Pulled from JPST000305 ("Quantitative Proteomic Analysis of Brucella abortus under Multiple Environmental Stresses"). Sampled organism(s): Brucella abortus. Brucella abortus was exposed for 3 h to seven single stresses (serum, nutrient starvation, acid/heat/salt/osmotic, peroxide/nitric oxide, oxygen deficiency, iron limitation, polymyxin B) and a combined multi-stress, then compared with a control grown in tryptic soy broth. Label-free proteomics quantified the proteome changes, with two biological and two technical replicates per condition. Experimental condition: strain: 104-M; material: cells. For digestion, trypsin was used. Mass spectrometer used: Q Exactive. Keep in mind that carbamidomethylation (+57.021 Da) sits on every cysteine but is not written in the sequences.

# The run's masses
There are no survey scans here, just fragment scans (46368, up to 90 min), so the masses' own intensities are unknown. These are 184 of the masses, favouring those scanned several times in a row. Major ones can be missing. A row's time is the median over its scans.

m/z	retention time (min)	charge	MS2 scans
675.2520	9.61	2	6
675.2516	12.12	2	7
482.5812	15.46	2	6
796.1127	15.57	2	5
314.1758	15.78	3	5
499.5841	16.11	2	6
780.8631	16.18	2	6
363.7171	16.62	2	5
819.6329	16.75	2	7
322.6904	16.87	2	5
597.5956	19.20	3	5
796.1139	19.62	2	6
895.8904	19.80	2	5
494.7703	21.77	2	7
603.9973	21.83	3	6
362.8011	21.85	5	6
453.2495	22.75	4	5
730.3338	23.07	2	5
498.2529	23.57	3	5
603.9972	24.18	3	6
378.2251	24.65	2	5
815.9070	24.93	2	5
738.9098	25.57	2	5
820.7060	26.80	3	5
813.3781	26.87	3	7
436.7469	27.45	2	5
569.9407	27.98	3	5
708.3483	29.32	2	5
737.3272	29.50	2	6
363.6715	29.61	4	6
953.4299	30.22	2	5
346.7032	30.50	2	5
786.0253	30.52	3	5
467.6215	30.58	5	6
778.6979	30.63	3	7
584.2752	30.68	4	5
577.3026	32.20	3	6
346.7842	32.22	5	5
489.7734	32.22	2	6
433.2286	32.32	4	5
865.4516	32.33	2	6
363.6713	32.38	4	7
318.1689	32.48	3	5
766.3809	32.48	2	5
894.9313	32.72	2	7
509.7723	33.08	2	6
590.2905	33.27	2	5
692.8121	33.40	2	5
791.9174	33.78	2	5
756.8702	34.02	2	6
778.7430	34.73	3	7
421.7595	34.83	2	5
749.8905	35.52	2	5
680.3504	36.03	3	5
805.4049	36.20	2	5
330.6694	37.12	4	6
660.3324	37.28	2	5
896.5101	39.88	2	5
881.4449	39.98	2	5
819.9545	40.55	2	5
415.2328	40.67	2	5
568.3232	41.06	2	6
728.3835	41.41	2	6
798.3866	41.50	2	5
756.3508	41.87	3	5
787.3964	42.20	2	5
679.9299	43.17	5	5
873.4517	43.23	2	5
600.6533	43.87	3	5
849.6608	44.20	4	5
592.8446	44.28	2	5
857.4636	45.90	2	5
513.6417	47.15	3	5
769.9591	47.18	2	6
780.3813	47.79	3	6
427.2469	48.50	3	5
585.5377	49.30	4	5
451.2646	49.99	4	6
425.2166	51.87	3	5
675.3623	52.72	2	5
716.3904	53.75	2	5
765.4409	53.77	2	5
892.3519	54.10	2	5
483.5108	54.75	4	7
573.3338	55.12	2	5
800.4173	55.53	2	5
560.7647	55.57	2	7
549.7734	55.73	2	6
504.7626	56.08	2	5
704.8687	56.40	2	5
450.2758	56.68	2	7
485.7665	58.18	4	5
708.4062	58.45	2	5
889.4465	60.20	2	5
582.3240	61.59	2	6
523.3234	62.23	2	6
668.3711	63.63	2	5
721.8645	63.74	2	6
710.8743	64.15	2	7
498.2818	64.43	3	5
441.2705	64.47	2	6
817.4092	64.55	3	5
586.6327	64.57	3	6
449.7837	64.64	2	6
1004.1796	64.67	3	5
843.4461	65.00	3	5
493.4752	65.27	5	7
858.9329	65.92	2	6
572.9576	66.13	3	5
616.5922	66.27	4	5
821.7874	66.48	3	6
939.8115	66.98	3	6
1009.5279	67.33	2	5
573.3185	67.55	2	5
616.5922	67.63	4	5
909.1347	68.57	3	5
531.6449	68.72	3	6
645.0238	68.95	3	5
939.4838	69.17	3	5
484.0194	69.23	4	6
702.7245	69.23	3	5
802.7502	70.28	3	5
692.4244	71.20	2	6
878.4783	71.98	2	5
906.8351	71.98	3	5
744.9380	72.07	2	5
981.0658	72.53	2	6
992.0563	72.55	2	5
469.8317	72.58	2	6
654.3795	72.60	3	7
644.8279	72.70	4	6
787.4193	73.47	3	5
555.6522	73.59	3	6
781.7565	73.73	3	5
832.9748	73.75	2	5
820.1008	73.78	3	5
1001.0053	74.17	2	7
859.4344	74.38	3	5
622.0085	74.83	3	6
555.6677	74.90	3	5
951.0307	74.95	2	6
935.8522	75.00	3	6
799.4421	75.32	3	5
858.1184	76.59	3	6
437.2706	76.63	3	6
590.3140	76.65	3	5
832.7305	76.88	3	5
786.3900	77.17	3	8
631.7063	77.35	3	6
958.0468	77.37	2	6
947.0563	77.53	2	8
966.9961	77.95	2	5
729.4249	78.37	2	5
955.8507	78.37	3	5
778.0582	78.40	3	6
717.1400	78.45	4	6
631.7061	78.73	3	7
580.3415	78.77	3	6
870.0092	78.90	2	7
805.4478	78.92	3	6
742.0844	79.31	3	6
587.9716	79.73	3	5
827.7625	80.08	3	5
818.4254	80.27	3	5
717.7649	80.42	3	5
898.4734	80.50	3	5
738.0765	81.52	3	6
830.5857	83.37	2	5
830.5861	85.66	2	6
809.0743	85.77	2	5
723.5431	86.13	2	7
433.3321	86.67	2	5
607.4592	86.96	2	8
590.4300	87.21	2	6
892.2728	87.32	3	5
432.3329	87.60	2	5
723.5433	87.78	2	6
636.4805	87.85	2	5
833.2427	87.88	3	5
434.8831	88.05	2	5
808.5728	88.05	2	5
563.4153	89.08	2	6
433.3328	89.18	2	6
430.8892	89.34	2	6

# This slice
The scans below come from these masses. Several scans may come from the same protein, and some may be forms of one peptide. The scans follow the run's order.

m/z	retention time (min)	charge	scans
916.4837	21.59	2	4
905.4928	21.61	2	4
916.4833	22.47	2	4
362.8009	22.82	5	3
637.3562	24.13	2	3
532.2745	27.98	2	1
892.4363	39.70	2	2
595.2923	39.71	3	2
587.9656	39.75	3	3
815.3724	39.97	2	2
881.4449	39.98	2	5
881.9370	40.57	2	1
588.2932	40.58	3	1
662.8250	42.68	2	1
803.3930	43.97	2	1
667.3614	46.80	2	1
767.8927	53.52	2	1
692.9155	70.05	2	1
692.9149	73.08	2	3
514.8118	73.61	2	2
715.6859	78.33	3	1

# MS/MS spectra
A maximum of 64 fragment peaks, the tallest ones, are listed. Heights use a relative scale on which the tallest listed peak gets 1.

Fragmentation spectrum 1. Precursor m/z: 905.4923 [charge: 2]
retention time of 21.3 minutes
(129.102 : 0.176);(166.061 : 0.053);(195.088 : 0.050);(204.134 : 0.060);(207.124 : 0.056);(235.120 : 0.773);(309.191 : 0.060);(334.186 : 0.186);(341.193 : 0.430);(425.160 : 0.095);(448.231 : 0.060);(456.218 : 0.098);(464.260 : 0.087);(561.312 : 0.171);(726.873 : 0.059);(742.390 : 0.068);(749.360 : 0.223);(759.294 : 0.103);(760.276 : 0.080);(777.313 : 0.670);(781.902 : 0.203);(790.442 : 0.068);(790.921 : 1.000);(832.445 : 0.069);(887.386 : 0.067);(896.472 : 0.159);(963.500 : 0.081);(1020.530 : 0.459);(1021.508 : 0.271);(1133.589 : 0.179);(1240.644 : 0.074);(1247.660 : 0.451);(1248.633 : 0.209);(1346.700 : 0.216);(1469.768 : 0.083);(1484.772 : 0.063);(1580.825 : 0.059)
Possible sequences:
* TKPHVNIGTIGHVDHGK | secure
Assigned peaks:
790.921,y15++
235.120,PH internal
1020.530,y10
1247.660,y12
341.193,y3
749.360,y7
1346.700,y13
781.902,y15-H2O++
334.186,PHV internal
1133.589,y11
129.102,y1-H2O
561.312,PHVNI internal
896.472,precursor-H2O++
456.218,y4
464.260,b4
1469.768,b14
963.500,y9
832.445,b16++
742.390,y14++
790.442,b7
448.231,PHVN internal
204.134,y2
309.191,b3-H2O
1580.825,y15
726.873,b14-NH3++
207.124,PH-CO internal
195.088,GH internal

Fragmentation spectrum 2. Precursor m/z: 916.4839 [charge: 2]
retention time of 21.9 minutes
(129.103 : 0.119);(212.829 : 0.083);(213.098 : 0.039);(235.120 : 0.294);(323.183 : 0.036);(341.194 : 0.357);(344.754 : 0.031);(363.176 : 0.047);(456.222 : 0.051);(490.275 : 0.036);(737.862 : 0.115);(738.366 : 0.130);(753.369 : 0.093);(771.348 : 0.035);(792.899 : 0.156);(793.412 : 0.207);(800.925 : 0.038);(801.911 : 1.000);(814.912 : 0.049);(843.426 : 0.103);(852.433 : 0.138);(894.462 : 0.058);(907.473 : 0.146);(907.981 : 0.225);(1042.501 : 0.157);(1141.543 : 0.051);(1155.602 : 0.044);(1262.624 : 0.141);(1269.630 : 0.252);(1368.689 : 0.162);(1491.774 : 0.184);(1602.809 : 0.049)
Against scan 1, the neutral mass is about 21.98 Da heavier. The peaks in common include scan 1's y3. Shifted by that mass, divided by the ion's charge: scan 1's b14 to 1491.774, b16++ to 843.426, y7 to 771.348, y10 to 1042.501, y12 to 1269.630.
Possible sequences:
* TKPHVNIGTIGHVDHGK, carrying a sodium ion in place of a proton (+21.982 Da) at an undetermined site | probable
Assigned peaks:
801.911,y15++
341.194,y3
235.120,PH internal
1269.630,y12
907.981,precursor-NH3++
1491.774,b14
1368.689,y13
1042.501,y10
792.899,y15-H2O++
907.473,precursor-H2O++
738.366,b14-NH3++ isotope
129.103,y1-H2O
737.862,b14-NH3++
843.426,b16++
753.369,y14++
1602.809,y15
814.912,b15++
1155.602,y11
323.183,y3-H2O
771.348,y7

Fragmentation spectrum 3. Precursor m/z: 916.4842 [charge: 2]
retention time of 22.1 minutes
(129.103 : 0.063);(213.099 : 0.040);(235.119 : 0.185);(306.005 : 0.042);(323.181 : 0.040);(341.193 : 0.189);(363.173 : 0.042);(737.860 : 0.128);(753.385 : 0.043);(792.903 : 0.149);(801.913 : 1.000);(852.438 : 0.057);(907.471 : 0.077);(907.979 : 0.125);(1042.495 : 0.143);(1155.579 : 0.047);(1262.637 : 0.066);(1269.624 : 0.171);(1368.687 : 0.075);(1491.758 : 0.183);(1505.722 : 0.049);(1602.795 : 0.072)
Possible sequences:
* TKPHVNIGTIGHVDHGK, carrying a sodium ion in place of a proton (+21.982 Da) at an undetermined site | uncertain
Assigned peaks:
801.913,y15++
341.193,y3
235.119,PH internal
1491.758,b14
1269.624,y12
792.903,y15-H2O++
1042.495,y10
737.860,b14-NH3++
907.979,precursor-H2O++ isotope
907.471,precursor-H2O++
1368.687,y13
1602.795,y15
129.103,y1-H2O
1155.579,y11
753.385,y14++
323.181,y3-H2O

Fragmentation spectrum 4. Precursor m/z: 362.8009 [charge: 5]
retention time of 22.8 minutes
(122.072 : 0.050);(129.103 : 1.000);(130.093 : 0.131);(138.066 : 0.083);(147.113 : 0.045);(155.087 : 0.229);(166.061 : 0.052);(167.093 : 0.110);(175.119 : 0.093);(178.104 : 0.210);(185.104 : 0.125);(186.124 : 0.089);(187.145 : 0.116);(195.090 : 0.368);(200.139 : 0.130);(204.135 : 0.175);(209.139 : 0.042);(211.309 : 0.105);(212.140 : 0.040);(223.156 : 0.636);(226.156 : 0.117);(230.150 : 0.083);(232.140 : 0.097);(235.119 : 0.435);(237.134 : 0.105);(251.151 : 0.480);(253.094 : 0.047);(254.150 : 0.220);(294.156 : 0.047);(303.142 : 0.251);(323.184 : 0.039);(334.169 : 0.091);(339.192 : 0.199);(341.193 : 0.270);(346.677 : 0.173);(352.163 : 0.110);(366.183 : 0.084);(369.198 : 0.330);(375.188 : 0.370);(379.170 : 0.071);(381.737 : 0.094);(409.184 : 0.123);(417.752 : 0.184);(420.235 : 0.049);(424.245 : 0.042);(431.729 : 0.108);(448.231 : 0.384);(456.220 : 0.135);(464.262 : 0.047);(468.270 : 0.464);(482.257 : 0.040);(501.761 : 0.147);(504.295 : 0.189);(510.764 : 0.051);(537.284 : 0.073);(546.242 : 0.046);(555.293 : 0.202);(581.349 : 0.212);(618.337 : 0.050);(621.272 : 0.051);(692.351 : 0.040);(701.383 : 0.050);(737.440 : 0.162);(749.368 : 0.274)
The same neutral mass as scan 1, in a different charge state, but 2 min later. The peaks in common include scan 1's b4, y2, y3, y4 and y7.
Possible sequences:
* TKPHVNIGTIGHVDHGK | secure
Assigned peaks:
129.103,y1-H2O
448.231,PHVN internal
375.188,y7++
749.368,y7
341.193,y3
555.293,y5
339.192,b6++
204.135,y2
346.677,y6++
501.761,y10-H2O++
456.220,y4
409.184,GHVD internal
352.163,HVD internal
431.729,y8++
186.124,y2-H2O
366.183,y7-H2O++
230.150,b2
537.284,y5-H2O
510.764,y10++
618.337,PHVNIG internal
294.156,GHV internal
464.262,b4
147.113,y1
424.245,b8++
212.140,b2-H2O
482.257,y9++
692.351,y6
323.184,y3-H2O

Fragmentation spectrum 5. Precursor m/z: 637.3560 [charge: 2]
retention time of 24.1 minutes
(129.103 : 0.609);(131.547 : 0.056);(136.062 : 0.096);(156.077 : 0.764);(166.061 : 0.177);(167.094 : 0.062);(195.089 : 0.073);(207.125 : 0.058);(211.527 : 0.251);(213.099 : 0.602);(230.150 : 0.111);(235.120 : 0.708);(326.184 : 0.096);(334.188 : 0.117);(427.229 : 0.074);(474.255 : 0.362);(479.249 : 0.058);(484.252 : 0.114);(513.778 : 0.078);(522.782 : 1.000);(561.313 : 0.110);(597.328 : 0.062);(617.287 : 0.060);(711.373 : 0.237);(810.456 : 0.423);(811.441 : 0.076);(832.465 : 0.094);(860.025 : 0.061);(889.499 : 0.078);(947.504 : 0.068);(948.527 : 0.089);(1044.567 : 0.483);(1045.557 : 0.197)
Compared with scan 4, the neutral mass is about 536.27 Da lighter. Recurring here: that scan's b2. Moved by the same mass: that scan's y6 to 156.077 (y1 here), y7 to 213.099 (y2 here).
Possible sequences:
* TKPHVNIGTIGH | secure
Assigned peaks:
522.782,y10++
156.077,y1
235.120,PH internal
213.099,y2
1044.567,y10
810.456,y8
474.255,y9++
711.373,y7
334.188,PHV internal
484.252,y5
230.150,b2
561.313,PHVNI internal
326.184,y3
948.527,b9
513.778,y10-H2O++
427.229,y4
195.089,y2-H2O
947.504,y9
597.328,y6
207.125,PH-CO internal

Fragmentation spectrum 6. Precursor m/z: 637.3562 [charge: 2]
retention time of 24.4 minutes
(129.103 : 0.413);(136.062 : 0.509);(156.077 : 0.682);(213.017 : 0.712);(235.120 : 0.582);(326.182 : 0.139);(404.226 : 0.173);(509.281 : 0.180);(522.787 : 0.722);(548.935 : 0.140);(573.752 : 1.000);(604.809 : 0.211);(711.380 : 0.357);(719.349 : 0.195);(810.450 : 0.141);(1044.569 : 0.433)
Same precursor as scan 5 and at about the same time. The peaks in common include that scan's y1, y3, y7, y8, y10 and y10++.
Possible sequences:
* TKPHVNIGTIGH | probable
Assigned peaks:
522.787,y10++
156.077,y1
1044.569,y10
711.380,y7
810.450,y8
326.182,y3

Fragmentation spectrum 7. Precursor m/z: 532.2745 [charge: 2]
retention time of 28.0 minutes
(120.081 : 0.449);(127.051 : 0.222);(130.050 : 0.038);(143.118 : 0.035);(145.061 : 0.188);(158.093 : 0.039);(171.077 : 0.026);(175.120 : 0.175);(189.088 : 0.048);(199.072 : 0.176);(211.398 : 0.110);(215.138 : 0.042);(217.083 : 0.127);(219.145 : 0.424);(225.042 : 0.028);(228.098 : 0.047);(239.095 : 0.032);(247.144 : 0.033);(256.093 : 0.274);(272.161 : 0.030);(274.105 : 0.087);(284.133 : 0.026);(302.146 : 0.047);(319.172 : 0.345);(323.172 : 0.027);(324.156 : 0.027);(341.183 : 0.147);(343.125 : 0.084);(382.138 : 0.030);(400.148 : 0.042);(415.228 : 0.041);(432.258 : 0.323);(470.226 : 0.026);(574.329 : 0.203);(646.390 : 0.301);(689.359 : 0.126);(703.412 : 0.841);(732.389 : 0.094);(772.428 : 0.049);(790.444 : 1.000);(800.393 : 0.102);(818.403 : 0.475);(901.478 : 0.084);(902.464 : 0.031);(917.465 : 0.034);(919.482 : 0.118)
Possible sequences:
* GSESGITLGSR | secure
Assigned peaks:
790.444,y8
703.412,y7
319.172,y3
432.258,y4
646.390,y6
256.093,b3-H2O
127.051,b2-H2O
145.061,b2
199.072,SE-H2O internal
175.120,y1
217.083,SE internal
919.482,y9
274.105,b3
343.125,b4-H2O
901.478,y9-H2O
772.428,y8-H2O
189.088,SE-CO internal
302.146,y3-NH3
400.148,b5-H2O
215.138,IT internal
415.228,y4-NH3
158.093,y1-NH3
902.464,y9-NH3
272.161,GIT internal

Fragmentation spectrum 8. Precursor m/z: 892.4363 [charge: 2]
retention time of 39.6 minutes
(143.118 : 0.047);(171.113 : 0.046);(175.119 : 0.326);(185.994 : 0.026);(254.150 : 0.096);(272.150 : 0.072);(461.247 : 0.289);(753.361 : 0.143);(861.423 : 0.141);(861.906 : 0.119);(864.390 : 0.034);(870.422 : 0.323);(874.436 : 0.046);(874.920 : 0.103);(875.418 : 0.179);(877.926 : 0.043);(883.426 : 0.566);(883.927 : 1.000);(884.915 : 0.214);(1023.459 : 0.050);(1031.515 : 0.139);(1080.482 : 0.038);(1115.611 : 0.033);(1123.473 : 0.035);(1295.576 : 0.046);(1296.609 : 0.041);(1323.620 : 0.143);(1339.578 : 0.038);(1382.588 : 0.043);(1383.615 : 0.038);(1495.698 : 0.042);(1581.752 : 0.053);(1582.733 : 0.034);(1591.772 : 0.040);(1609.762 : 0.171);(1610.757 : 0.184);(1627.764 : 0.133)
Possible sequences:
* GITISTAHVEYETANR plus a sodium ion in place of a proton (+21.982 Da), site not determined | uncertain
Assigned peaks:
883.927,precursor-NH3++
883.426,precursor-H2O++
175.119,y1
461.247,y4
1610.757,b15 isotope
1609.762,b15
1323.620,b12
753.361,y6
1031.515,b10
254.150,b3-H2O
1581.752,a15
143.118,a2
171.113,b2
1295.576,y11-NH3
1382.588,y12-NH3
1495.698,b14
1123.473,y9-NH3

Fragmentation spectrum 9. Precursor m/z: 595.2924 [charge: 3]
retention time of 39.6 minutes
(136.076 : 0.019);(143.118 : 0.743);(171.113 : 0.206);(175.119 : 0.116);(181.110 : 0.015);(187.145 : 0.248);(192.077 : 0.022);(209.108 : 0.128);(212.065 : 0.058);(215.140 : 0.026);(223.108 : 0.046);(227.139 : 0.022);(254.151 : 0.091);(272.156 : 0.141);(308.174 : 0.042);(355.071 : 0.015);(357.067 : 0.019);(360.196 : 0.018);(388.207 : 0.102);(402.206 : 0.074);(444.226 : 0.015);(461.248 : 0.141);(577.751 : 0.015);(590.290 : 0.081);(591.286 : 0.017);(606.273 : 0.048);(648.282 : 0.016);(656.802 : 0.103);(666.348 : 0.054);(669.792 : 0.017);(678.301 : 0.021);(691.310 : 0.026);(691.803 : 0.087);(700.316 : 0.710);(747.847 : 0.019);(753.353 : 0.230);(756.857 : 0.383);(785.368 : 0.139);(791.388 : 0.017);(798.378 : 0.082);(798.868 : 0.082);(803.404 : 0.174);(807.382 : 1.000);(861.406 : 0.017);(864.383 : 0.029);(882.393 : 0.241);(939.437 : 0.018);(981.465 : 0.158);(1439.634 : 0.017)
Possible sequences: unknown

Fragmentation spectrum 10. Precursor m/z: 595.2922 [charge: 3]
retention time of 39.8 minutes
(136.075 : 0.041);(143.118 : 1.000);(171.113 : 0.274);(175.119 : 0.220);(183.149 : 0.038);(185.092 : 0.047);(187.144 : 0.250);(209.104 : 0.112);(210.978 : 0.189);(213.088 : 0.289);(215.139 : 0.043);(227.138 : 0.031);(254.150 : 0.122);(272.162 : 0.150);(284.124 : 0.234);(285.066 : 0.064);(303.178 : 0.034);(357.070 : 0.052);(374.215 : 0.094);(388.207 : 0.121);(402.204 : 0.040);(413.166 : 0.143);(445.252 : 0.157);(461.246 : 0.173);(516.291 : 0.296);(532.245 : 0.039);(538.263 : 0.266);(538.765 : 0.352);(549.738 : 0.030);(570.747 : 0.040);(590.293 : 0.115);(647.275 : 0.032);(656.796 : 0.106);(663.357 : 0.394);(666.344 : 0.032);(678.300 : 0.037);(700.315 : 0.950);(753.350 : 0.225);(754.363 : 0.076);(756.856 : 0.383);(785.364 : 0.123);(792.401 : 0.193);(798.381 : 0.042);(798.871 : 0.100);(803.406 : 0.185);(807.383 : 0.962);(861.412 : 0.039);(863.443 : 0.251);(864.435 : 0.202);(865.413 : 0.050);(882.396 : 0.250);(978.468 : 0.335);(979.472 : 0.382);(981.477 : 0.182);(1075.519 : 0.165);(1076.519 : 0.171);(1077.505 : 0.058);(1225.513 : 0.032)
Possible sequences: no reliable match

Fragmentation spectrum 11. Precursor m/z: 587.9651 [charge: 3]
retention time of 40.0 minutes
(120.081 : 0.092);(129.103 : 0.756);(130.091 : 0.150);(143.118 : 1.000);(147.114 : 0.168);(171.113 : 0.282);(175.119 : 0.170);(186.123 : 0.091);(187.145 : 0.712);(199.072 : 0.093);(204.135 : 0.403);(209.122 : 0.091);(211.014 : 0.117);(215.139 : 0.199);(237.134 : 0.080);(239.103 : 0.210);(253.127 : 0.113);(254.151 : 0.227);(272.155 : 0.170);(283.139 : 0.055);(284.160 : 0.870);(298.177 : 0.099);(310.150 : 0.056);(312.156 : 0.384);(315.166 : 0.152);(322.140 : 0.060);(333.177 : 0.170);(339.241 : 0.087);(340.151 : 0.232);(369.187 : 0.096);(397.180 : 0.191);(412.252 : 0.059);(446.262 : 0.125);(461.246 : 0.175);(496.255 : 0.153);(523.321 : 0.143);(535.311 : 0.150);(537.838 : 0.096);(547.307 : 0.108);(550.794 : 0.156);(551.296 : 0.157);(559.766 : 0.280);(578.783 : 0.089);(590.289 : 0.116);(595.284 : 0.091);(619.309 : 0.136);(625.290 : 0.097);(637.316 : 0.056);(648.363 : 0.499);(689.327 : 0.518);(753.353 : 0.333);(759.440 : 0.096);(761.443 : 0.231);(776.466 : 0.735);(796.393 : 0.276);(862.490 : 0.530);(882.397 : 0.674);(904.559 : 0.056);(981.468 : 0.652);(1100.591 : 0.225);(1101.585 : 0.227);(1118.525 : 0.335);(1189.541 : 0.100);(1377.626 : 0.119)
Possible sequences:
* GITISTAHVEYETANR | secure
Assigned peaks:
143.118,a2
187.145,IT-CO internal
882.397,y7
981.468,y8
689.327,y12++
1118.525,y9
753.353,y6
171.113,b2
559.766,y9++
796.393,y14++
254.151,b3-H2O
215.139,IT internal
397.180,STAH internal
461.246,y4
175.119,y1
590.289,y5
595.284,y10++
237.134,HV internal
310.150,TAH internal

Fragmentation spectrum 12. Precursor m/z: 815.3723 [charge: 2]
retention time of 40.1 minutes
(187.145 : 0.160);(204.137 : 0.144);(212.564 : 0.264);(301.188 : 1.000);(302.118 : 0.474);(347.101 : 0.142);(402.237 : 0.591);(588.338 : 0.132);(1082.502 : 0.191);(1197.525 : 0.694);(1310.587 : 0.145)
Possible sequences:
* MSTLDSDEYSVTPGK | secure
Assigned peaks:
301.188,y3
1197.525,y11
402.237,y4
302.118,b3-H2O
1082.502,y10
1310.587,y12
204.137,y2
588.338,y6

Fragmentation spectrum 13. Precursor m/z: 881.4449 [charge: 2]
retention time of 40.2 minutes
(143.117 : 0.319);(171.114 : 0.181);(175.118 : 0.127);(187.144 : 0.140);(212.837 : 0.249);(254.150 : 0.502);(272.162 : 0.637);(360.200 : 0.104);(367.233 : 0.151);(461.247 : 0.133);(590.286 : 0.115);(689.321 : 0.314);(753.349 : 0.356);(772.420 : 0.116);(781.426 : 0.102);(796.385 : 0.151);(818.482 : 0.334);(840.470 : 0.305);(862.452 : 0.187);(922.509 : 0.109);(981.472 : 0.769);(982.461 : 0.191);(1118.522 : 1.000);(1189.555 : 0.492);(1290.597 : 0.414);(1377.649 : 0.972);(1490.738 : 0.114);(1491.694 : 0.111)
Same neutral mass as scan 11, at another charge and at about the same time. Recurring here: that scan's y1, y4, y5, y6, y8, y9, y12++ and y14++.
Possible sequences:
* GITISTAHVEYETANR | secure
Assigned peaks:
1118.522,y9
1377.649,y12
981.472,y8
272.162,b3
254.150,b3-H2O
1189.555,y10
1290.597,y11
753.349,y6
143.117,a2
689.321,y12++
171.114,b2
796.385,y14++
367.233,b4-H2O
461.247,y4
175.118,y1
590.286,y5
1490.738,y13
360.200,y3
781.426,b8

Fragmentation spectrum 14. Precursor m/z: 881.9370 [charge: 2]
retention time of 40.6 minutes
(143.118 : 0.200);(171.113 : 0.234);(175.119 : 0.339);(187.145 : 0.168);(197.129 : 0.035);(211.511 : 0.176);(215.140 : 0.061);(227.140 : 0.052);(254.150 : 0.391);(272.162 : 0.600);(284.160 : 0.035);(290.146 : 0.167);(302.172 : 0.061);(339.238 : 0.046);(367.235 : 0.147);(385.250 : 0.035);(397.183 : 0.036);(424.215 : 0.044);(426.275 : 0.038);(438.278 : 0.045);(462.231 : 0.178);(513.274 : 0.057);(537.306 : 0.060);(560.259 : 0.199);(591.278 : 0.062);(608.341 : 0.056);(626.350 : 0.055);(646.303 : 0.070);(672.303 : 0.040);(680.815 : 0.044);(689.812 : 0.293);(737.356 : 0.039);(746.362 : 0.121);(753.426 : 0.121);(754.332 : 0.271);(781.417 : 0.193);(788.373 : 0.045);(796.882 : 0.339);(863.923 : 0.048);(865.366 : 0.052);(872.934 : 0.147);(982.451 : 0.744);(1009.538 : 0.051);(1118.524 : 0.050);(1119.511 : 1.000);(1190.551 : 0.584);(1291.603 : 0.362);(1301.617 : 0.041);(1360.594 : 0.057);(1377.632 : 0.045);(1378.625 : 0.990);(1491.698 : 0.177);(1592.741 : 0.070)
Against scan 13, this peptide measures about 0.98 Da heavier. Recurring here: scan 13's b2, b3, b8 and y1. Shifted by that mass: that scan's y4 to 462.231, y5 to 591.278, y6 to 754.332, y8 to 982.451, y9 to 1119.511.
Possible sequences:
* GITISTAHVEYETAN(+0.98)R | secure
Assigned peaks:
1119.511,y9
1378.625,y12
982.451,y8
272.162,b3
1190.551,y10
254.150,b3-H2O
1291.603,y11
796.882,y14++
175.119,y1
689.812,y12++
754.332,y6
171.113,b2
143.118,a2
560.259,y9++
781.417,b8
462.231,y4
1491.698,y13
187.145,IT-CO internal
290.146,y2
872.934,precursor-H2O++
367.235,b4-H2O
753.426,a8
746.362,y13++
1592.741,y14
646.303,y11++
591.278,y5
302.172,TIS internal
215.140,IT internal
1360.594,y12-H2O
626.350,b7-H2O
865.366,y7-H2O
1009.538,b10
788.373,y14-NH3++
680.815,y12-H2O++
1301.617,b12
737.356,b14++
397.183,STAH internal
197.129,IT-H2O internal
385.250,b4
284.160,TIS-H2O internal

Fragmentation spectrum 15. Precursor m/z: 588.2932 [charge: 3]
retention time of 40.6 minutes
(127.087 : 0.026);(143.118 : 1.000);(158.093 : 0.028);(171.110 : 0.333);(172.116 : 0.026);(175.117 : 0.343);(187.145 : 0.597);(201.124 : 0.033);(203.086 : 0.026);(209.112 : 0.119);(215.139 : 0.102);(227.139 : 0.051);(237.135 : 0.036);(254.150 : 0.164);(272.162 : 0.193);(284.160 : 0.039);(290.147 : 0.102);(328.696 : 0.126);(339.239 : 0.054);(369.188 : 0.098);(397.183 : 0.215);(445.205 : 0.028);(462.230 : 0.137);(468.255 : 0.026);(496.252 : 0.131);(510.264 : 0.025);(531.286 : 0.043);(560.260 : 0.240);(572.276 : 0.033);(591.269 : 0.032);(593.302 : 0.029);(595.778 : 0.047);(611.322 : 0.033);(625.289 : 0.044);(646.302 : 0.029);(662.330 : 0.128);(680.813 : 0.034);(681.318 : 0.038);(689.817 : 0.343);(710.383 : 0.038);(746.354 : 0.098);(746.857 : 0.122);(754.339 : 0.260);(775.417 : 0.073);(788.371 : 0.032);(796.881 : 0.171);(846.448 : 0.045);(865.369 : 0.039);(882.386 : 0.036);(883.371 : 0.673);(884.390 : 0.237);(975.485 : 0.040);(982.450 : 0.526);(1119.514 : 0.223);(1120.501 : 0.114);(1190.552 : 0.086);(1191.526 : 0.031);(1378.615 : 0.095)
Same neutral mass as scan 14, at another charge and at about the same time. Shared peaks include that scan's y9, y9++, y10, y11++, y12, y12++, y13++ and y14++.
Possible sequences:
* GITISTAHVEYETAN(+0.98)R | secure
Assigned peaks:
143.118,a2
883.371,y7
187.145,IT-CO internal
982.450,y8
175.117,y1
689.817,y12++
171.110,b2
754.339,y6
560.260,y9++
1119.514,y9
397.183,STAH internal
272.162,b3
796.881,y14++
254.150,b3-H2O
462.230,y4
746.857,y13++ isotope
215.139,IT internal
290.147,y2
746.354,y13++
1378.615,y12
1190.552,y10
595.778,y10++
865.369,y7-H2O
681.318,y12-H2O++ isotope
237.135,HV internal
680.813,y12-H2O++
201.124,IS internal
591.269,y5
788.371,y14-NH3++
646.302,y11++
158.093,y1-NH3
445.205,y4-NH3

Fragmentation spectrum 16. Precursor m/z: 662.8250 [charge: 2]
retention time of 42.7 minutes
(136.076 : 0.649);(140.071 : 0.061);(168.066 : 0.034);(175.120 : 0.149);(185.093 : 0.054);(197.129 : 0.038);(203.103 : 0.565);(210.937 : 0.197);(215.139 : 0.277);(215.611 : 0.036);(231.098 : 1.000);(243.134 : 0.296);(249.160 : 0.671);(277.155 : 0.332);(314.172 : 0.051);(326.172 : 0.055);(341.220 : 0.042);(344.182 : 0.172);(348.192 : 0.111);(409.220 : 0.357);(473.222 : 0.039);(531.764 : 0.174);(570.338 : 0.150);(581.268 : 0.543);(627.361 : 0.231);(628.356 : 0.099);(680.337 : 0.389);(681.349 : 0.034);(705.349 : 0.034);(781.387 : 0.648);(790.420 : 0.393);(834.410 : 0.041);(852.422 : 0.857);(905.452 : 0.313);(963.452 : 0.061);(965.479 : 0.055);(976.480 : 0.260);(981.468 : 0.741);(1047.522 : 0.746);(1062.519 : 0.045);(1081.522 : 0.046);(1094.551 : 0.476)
Possible sequences:
* TELEATVGDYAR | secure
Assigned peaks:
231.098,b2
852.422,y8
981.468,y9
136.076,imm. Y
781.387,y7
203.103,a2
581.268,y5
1094.551,y10
680.337,y6
409.220,y3
243.134,EL internal
215.139,EL-CO internal
344.182,b3
175.120,y1
963.452,y9-H2O
326.172,b3-H2O
314.172,LEA internal
834.410,y8-H2O
473.222,b4

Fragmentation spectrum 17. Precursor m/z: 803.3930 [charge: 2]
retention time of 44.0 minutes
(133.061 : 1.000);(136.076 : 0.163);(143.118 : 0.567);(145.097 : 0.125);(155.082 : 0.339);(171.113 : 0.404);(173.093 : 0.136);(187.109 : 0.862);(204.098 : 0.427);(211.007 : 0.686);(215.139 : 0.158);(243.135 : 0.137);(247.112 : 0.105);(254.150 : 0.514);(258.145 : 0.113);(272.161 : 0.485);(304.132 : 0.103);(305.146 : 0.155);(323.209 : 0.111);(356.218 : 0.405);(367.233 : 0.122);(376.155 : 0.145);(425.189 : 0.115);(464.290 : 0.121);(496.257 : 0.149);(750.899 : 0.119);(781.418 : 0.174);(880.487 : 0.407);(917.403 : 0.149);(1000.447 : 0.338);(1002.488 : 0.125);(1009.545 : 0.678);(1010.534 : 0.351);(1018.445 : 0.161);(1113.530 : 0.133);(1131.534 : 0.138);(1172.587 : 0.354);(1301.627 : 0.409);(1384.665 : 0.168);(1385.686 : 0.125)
Relative to scan 13, the neutral mass is about 156.10 Da lighter. The peaks in common include scan 13's b2, b3 and b8. Moved by the same mass: scan 13's y3 to 204.098 (y2 here), y4 to 305.146 (y3 here).
Possible sequences:
* GITISTAHVEYETAN | secure
Assigned peaks:
133.061,y1
1009.545,b10
143.118,a2
254.150,b3-H2O
272.161,b3
204.098,y2
1301.627,b12
880.487,b9
171.113,b2
1172.587,b11
155.082,TA-H2O internal
781.418,b8
1384.665,b13-H2O
136.076,imm. Y
215.139,IT internal
305.146,y3
496.257,b10-H2O++
173.093,TA internal
145.097,TA-CO internal
367.233,b4-H2O

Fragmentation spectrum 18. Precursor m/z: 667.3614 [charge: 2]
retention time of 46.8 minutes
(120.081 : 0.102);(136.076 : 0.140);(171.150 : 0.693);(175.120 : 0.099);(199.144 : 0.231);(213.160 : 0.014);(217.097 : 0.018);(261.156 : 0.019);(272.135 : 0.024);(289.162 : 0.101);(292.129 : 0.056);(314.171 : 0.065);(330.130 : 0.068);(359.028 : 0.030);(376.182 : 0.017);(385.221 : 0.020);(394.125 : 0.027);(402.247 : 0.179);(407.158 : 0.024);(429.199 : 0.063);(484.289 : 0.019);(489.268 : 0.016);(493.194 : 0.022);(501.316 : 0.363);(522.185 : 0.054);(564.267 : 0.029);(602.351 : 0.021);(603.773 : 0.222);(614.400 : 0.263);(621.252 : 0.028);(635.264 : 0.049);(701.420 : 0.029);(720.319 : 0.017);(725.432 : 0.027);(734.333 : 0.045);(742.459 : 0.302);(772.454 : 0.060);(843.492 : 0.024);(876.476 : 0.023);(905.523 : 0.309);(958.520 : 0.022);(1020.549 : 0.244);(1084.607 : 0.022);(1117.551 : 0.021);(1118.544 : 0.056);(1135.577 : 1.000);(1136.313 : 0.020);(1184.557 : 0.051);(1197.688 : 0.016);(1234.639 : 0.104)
Possible sequences:
* VVDDYQIVINR | secure
Assigned peaks:
1135.577,y9
171.150,a2
501.316,y4
905.523,y7
742.459,y6
614.400,y5
1020.549,y8
199.144,b2
402.247,y3
136.076,imm. Y
1234.639,y10
289.162,y2
175.120,y1
330.130,VDD internal
314.171,b3
429.199,b4
292.129,YQ internal
1118.544,y9-NH3
522.185,DDYQ internal
394.125,DDY internal
725.432,y6-NH3
272.135,y2-NH3
407.158,DYQ internal
493.194,VDDY internal
385.221,y3-NH3
484.289,y4-NH3
720.319,b6
213.160,IV internal

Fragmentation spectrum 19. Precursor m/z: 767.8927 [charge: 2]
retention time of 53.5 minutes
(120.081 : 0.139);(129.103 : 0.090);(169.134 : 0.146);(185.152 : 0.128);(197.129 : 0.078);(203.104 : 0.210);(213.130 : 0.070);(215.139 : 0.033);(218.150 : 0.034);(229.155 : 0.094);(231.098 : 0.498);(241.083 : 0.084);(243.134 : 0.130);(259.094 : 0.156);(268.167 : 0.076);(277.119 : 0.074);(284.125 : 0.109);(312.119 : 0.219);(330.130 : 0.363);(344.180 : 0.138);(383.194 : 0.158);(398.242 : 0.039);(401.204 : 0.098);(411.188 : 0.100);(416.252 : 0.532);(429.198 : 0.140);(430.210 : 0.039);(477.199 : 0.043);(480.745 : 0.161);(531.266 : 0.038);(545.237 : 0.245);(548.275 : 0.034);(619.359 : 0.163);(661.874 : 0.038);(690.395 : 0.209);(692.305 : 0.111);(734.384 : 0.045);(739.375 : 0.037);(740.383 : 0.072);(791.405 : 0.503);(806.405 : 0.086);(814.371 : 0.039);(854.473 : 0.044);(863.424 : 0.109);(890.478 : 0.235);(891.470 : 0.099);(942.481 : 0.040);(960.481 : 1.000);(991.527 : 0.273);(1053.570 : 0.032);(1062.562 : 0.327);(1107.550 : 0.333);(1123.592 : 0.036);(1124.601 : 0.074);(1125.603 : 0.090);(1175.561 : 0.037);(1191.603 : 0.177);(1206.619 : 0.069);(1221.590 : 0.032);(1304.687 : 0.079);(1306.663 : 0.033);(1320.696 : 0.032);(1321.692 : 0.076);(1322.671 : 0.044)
Compared with scan 16, the neutral mass is about 210.14 Da heavier. Shared peaks include scan 16's b2 and b3. Shifted by that mass: scan 16's y3 to 619.359 (y5 here), y5 to 791.405 (y7 here), y6 to 890.478 (y8 here), y7 to 991.527 (y9 here), y8 to 1062.562 (y10 here).
Possible sequences:
* TELEATVGDYARPI | secure
Assigned peaks:
791.405,y7
231.098,b2
1062.562,y10
991.527,y9
890.478,y8
203.104,a2
1191.603,y11
619.359,y5
344.180,b3
401.204,EATV internal
229.155,y2
1304.687,y12
734.384,y6
Probable co-eluting peptide: EEAVFPGGAFDPTAK [z=2] - y2 218.150, b2 259.094, b3 330.130, y4 416.252, b4 429.198, y8 806.405, y9 863.424, y10 960.481, y11 1107.550, y12 1206.619

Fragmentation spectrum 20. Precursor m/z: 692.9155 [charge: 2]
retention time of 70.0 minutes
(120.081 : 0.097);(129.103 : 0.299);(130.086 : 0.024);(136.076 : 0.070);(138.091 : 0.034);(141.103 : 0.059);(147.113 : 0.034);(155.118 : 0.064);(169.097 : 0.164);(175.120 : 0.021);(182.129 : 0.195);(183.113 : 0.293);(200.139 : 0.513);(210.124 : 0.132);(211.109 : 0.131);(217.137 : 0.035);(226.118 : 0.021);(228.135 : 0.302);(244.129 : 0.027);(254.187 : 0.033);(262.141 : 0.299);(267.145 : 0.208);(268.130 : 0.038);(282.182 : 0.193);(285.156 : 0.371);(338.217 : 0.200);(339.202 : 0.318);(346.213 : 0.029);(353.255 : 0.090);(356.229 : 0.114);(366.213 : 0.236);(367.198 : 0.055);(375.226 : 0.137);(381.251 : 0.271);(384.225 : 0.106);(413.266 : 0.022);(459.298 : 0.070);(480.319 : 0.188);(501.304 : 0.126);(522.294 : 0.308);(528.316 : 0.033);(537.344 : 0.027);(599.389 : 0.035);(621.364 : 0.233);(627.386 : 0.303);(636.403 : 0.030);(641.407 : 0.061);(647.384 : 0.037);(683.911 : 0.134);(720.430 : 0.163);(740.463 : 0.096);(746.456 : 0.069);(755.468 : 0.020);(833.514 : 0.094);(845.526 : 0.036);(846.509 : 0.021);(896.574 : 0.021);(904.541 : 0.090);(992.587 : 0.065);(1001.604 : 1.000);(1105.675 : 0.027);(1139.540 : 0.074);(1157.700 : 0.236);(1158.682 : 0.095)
Possible sequences:
* QVGVPAIVVFLN(+0.98)K | secure
Assigned peaks:
1001.604,y9
200.139,a2
285.156,b3
522.294,y4
627.386,PAIVVF internal
228.135,b2
129.103,y1-H2O
262.141,y2
381.251,VPAI internal
1157.700,y11
366.213,b4-H2O
621.364,y5
267.145,b3-H2O
282.182,PAI internal
480.319,PAIVV internal
169.097,PA internal
720.430,y6
375.226,y3
683.911,precursor-H2O++
210.124,b2-H2O
211.109,b2-NH3
501.304,y9++
356.229,a4
384.225,b4
120.081,imm. F
833.514,y7
459.298,IVVF internal
746.456,b8-H2O
992.587,b10-H2O
141.103,PA-CO internal
367.198,b4-NH3
268.130,b3-NH3
647.384,b7-H2O
845.526,b9-H2O
147.113,y1
346.213,VVF internal
1105.675,b11-H2O
244.129,y2-H2O
130.086,y1-NH3
846.509,b9-NH3

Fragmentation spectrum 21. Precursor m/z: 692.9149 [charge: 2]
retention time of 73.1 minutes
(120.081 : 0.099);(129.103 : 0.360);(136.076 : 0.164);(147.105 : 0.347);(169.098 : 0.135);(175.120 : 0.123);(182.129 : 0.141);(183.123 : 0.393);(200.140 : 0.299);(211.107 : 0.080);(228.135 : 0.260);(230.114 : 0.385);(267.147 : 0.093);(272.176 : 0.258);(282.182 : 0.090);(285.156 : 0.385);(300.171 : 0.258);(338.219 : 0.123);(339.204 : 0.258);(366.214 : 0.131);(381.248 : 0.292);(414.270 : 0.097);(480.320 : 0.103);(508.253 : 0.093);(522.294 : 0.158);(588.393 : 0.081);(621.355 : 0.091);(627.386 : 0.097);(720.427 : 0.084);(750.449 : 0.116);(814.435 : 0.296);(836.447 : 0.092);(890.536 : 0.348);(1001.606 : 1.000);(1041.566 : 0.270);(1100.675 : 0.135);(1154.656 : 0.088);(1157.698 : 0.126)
Same precursor as scan 20, but 3 min later. Recurring here: that scan's b2, b3, y4, y6, y9 and y11.
Possible sequences:
* QVGVPAIVVFLN(+0.98)K | probable
Assigned peaks:
1001.606,y9
285.156,b3
129.103,y1-H2O
200.140,a2
381.248,VPAI internal
228.135,b2
522.294,y4
1100.675,y10
366.214,b4-H2O
1157.698,y11
480.320,PAIVV internal
120.081,imm. F
627.386,PAIVVF internal
267.147,b3-H2O
282.182,PAI internal
720.427,y6
211.107,b2-NH3

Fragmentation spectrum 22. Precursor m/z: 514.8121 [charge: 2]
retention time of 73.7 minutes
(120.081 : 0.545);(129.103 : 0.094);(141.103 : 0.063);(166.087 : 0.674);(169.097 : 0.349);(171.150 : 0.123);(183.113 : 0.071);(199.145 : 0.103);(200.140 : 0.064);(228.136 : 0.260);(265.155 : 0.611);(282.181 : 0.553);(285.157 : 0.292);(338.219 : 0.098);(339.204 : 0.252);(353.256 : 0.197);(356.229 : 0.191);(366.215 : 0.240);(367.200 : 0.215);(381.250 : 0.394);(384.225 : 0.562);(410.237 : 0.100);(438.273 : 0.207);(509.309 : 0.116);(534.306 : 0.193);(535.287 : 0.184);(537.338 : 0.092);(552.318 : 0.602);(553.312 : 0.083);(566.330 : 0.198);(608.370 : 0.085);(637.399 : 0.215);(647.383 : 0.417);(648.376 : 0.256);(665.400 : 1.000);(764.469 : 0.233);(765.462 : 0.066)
Compared with scan 21, this peptide measures about 356.21 Da lighter. Shared peaks include that scan's b2 and b3. Shifted by that mass: that scan's y4 to 166.087 (y1 here).
Possible sequences:
* QVGVPAIVVF | secure
Assigned peaks:
665.400,b7
166.087,y1
265.155,y2
552.318,b6
384.225,b4
282.181,PAI internal
120.081,imm. F
647.383,b7-H2O
381.250,VPAI internal
169.097,PA internal
285.157,b3
228.136,b2
648.376,b7-NH3
366.215,b4-H2O
764.469,b8
367.200,b4-NH3
534.306,b6-H2O
356.229,a4
535.287,b6-NH3
171.150,VV-CO internal
199.145,VV internal
200.140,a2
141.103,PA-CO internal

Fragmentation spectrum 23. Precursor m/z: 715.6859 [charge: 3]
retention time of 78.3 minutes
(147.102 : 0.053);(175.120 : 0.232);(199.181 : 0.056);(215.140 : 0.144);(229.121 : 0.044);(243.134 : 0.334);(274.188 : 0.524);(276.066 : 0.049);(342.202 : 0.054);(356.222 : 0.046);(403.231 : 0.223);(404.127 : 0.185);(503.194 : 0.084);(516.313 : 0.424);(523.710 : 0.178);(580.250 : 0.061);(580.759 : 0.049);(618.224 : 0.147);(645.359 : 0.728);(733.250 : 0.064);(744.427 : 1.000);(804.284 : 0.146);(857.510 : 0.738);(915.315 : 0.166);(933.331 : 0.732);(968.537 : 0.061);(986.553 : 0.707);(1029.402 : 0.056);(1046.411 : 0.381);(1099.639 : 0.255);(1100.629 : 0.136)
Possible sequences:
* CDQVDDAELLELVELEVR | secure
Assigned peaks:
744.427,y6
857.510,y7
933.331,b8
645.359,y5
986.553,y8
274.188,y2
516.313,y4
1046.411,b9
243.134,EL internal
1099.639,y9
175.120,y1
403.231,y3
404.127,b3
915.315,b8-H2O
618.224,b5
804.284,b7
215.140,EL-CO internal
503.194,b4
733.250,b6
968.537,y8-H2O
342.202,ELV internal
276.066,b2
356.222,ELL internal
229.121,VE internal

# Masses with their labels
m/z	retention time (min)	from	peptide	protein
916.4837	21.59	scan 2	TKPHVNIGTIGHVDHGK and a sodium ion in place of a proton (+21.982 Da), position not fixed by the fragments	tuf1
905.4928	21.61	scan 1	TKPHVNIGTIGHVDHGK	tuf1
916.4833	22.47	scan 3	TKPHVNIGTIGHVDHGK with a sodium ion in place of a proton (+21.982 Da) (unlocalised) (only a guess)	tuf1, if the peptide is right
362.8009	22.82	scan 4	TKPHVNIGTIGHVDHGK	tuf1
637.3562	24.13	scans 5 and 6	TKPHVNIGTIGH	tuf1
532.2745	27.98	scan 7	GSESGITLGSR	Uncharacterized protein (Q57DV6)
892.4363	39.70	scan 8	GITISTAHVEYETANR, carrying a sodium ion in place of a proton (+21.982 Da) at an undetermined site (only a guess)	tuf1, if the peptide is right
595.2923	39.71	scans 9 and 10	unlabelled	-
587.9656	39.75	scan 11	GITISTAHVEYETANR	tuf1
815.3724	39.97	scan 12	MSTLDSDEYSVTPGK	Uncharacterized protein (Q57DV6)
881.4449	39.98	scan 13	GITISTAHVEYETANR	tuf1
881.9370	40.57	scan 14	GITISTAHVEYETAN(+0.98)R	tuf1
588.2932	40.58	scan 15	GITISTAHVEYETAN(+0.98)R	tuf1
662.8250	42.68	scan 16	TELEATVGDYAR	Uncharacterized protein (Q57DV6)
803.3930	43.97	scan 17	GITISTAHVEYETAN	tuf1
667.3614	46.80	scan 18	VVDDYQIVINR	Uncharacterized protein (Q57DV6)
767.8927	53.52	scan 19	TELEATVGDYARPI	Uncharacterized protein (Q57DV6)
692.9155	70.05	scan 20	QVGVPAIVVFLN(+0.98)K	tuf1
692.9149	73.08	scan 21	QVGVPAIVVFLN(+0.98)K	tuf1
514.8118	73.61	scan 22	QVGVPAIVVF	tuf1
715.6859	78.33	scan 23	CDQVDDAELLELVELEVR	tuf1

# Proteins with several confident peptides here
- Scans 1, 2, 4, 5, 6, 11, 13, 14, 15, 17, 20, 21, 22 and 23: 7 peptides of Elongation factor Tu (tuf1, Q2YM08). These scans cover residues 9-25, 55-70 and 120-150 of its 391 residues. Scans 3 and 8 may belong here too.
- Scans 7, 12, 16, 18 and 19: 5 peptides of Uncharacterized protein (BruAb1_0811, Q57DV6). These scans cover residues 14-35, 73-87 and 118-131 of its 131 residues.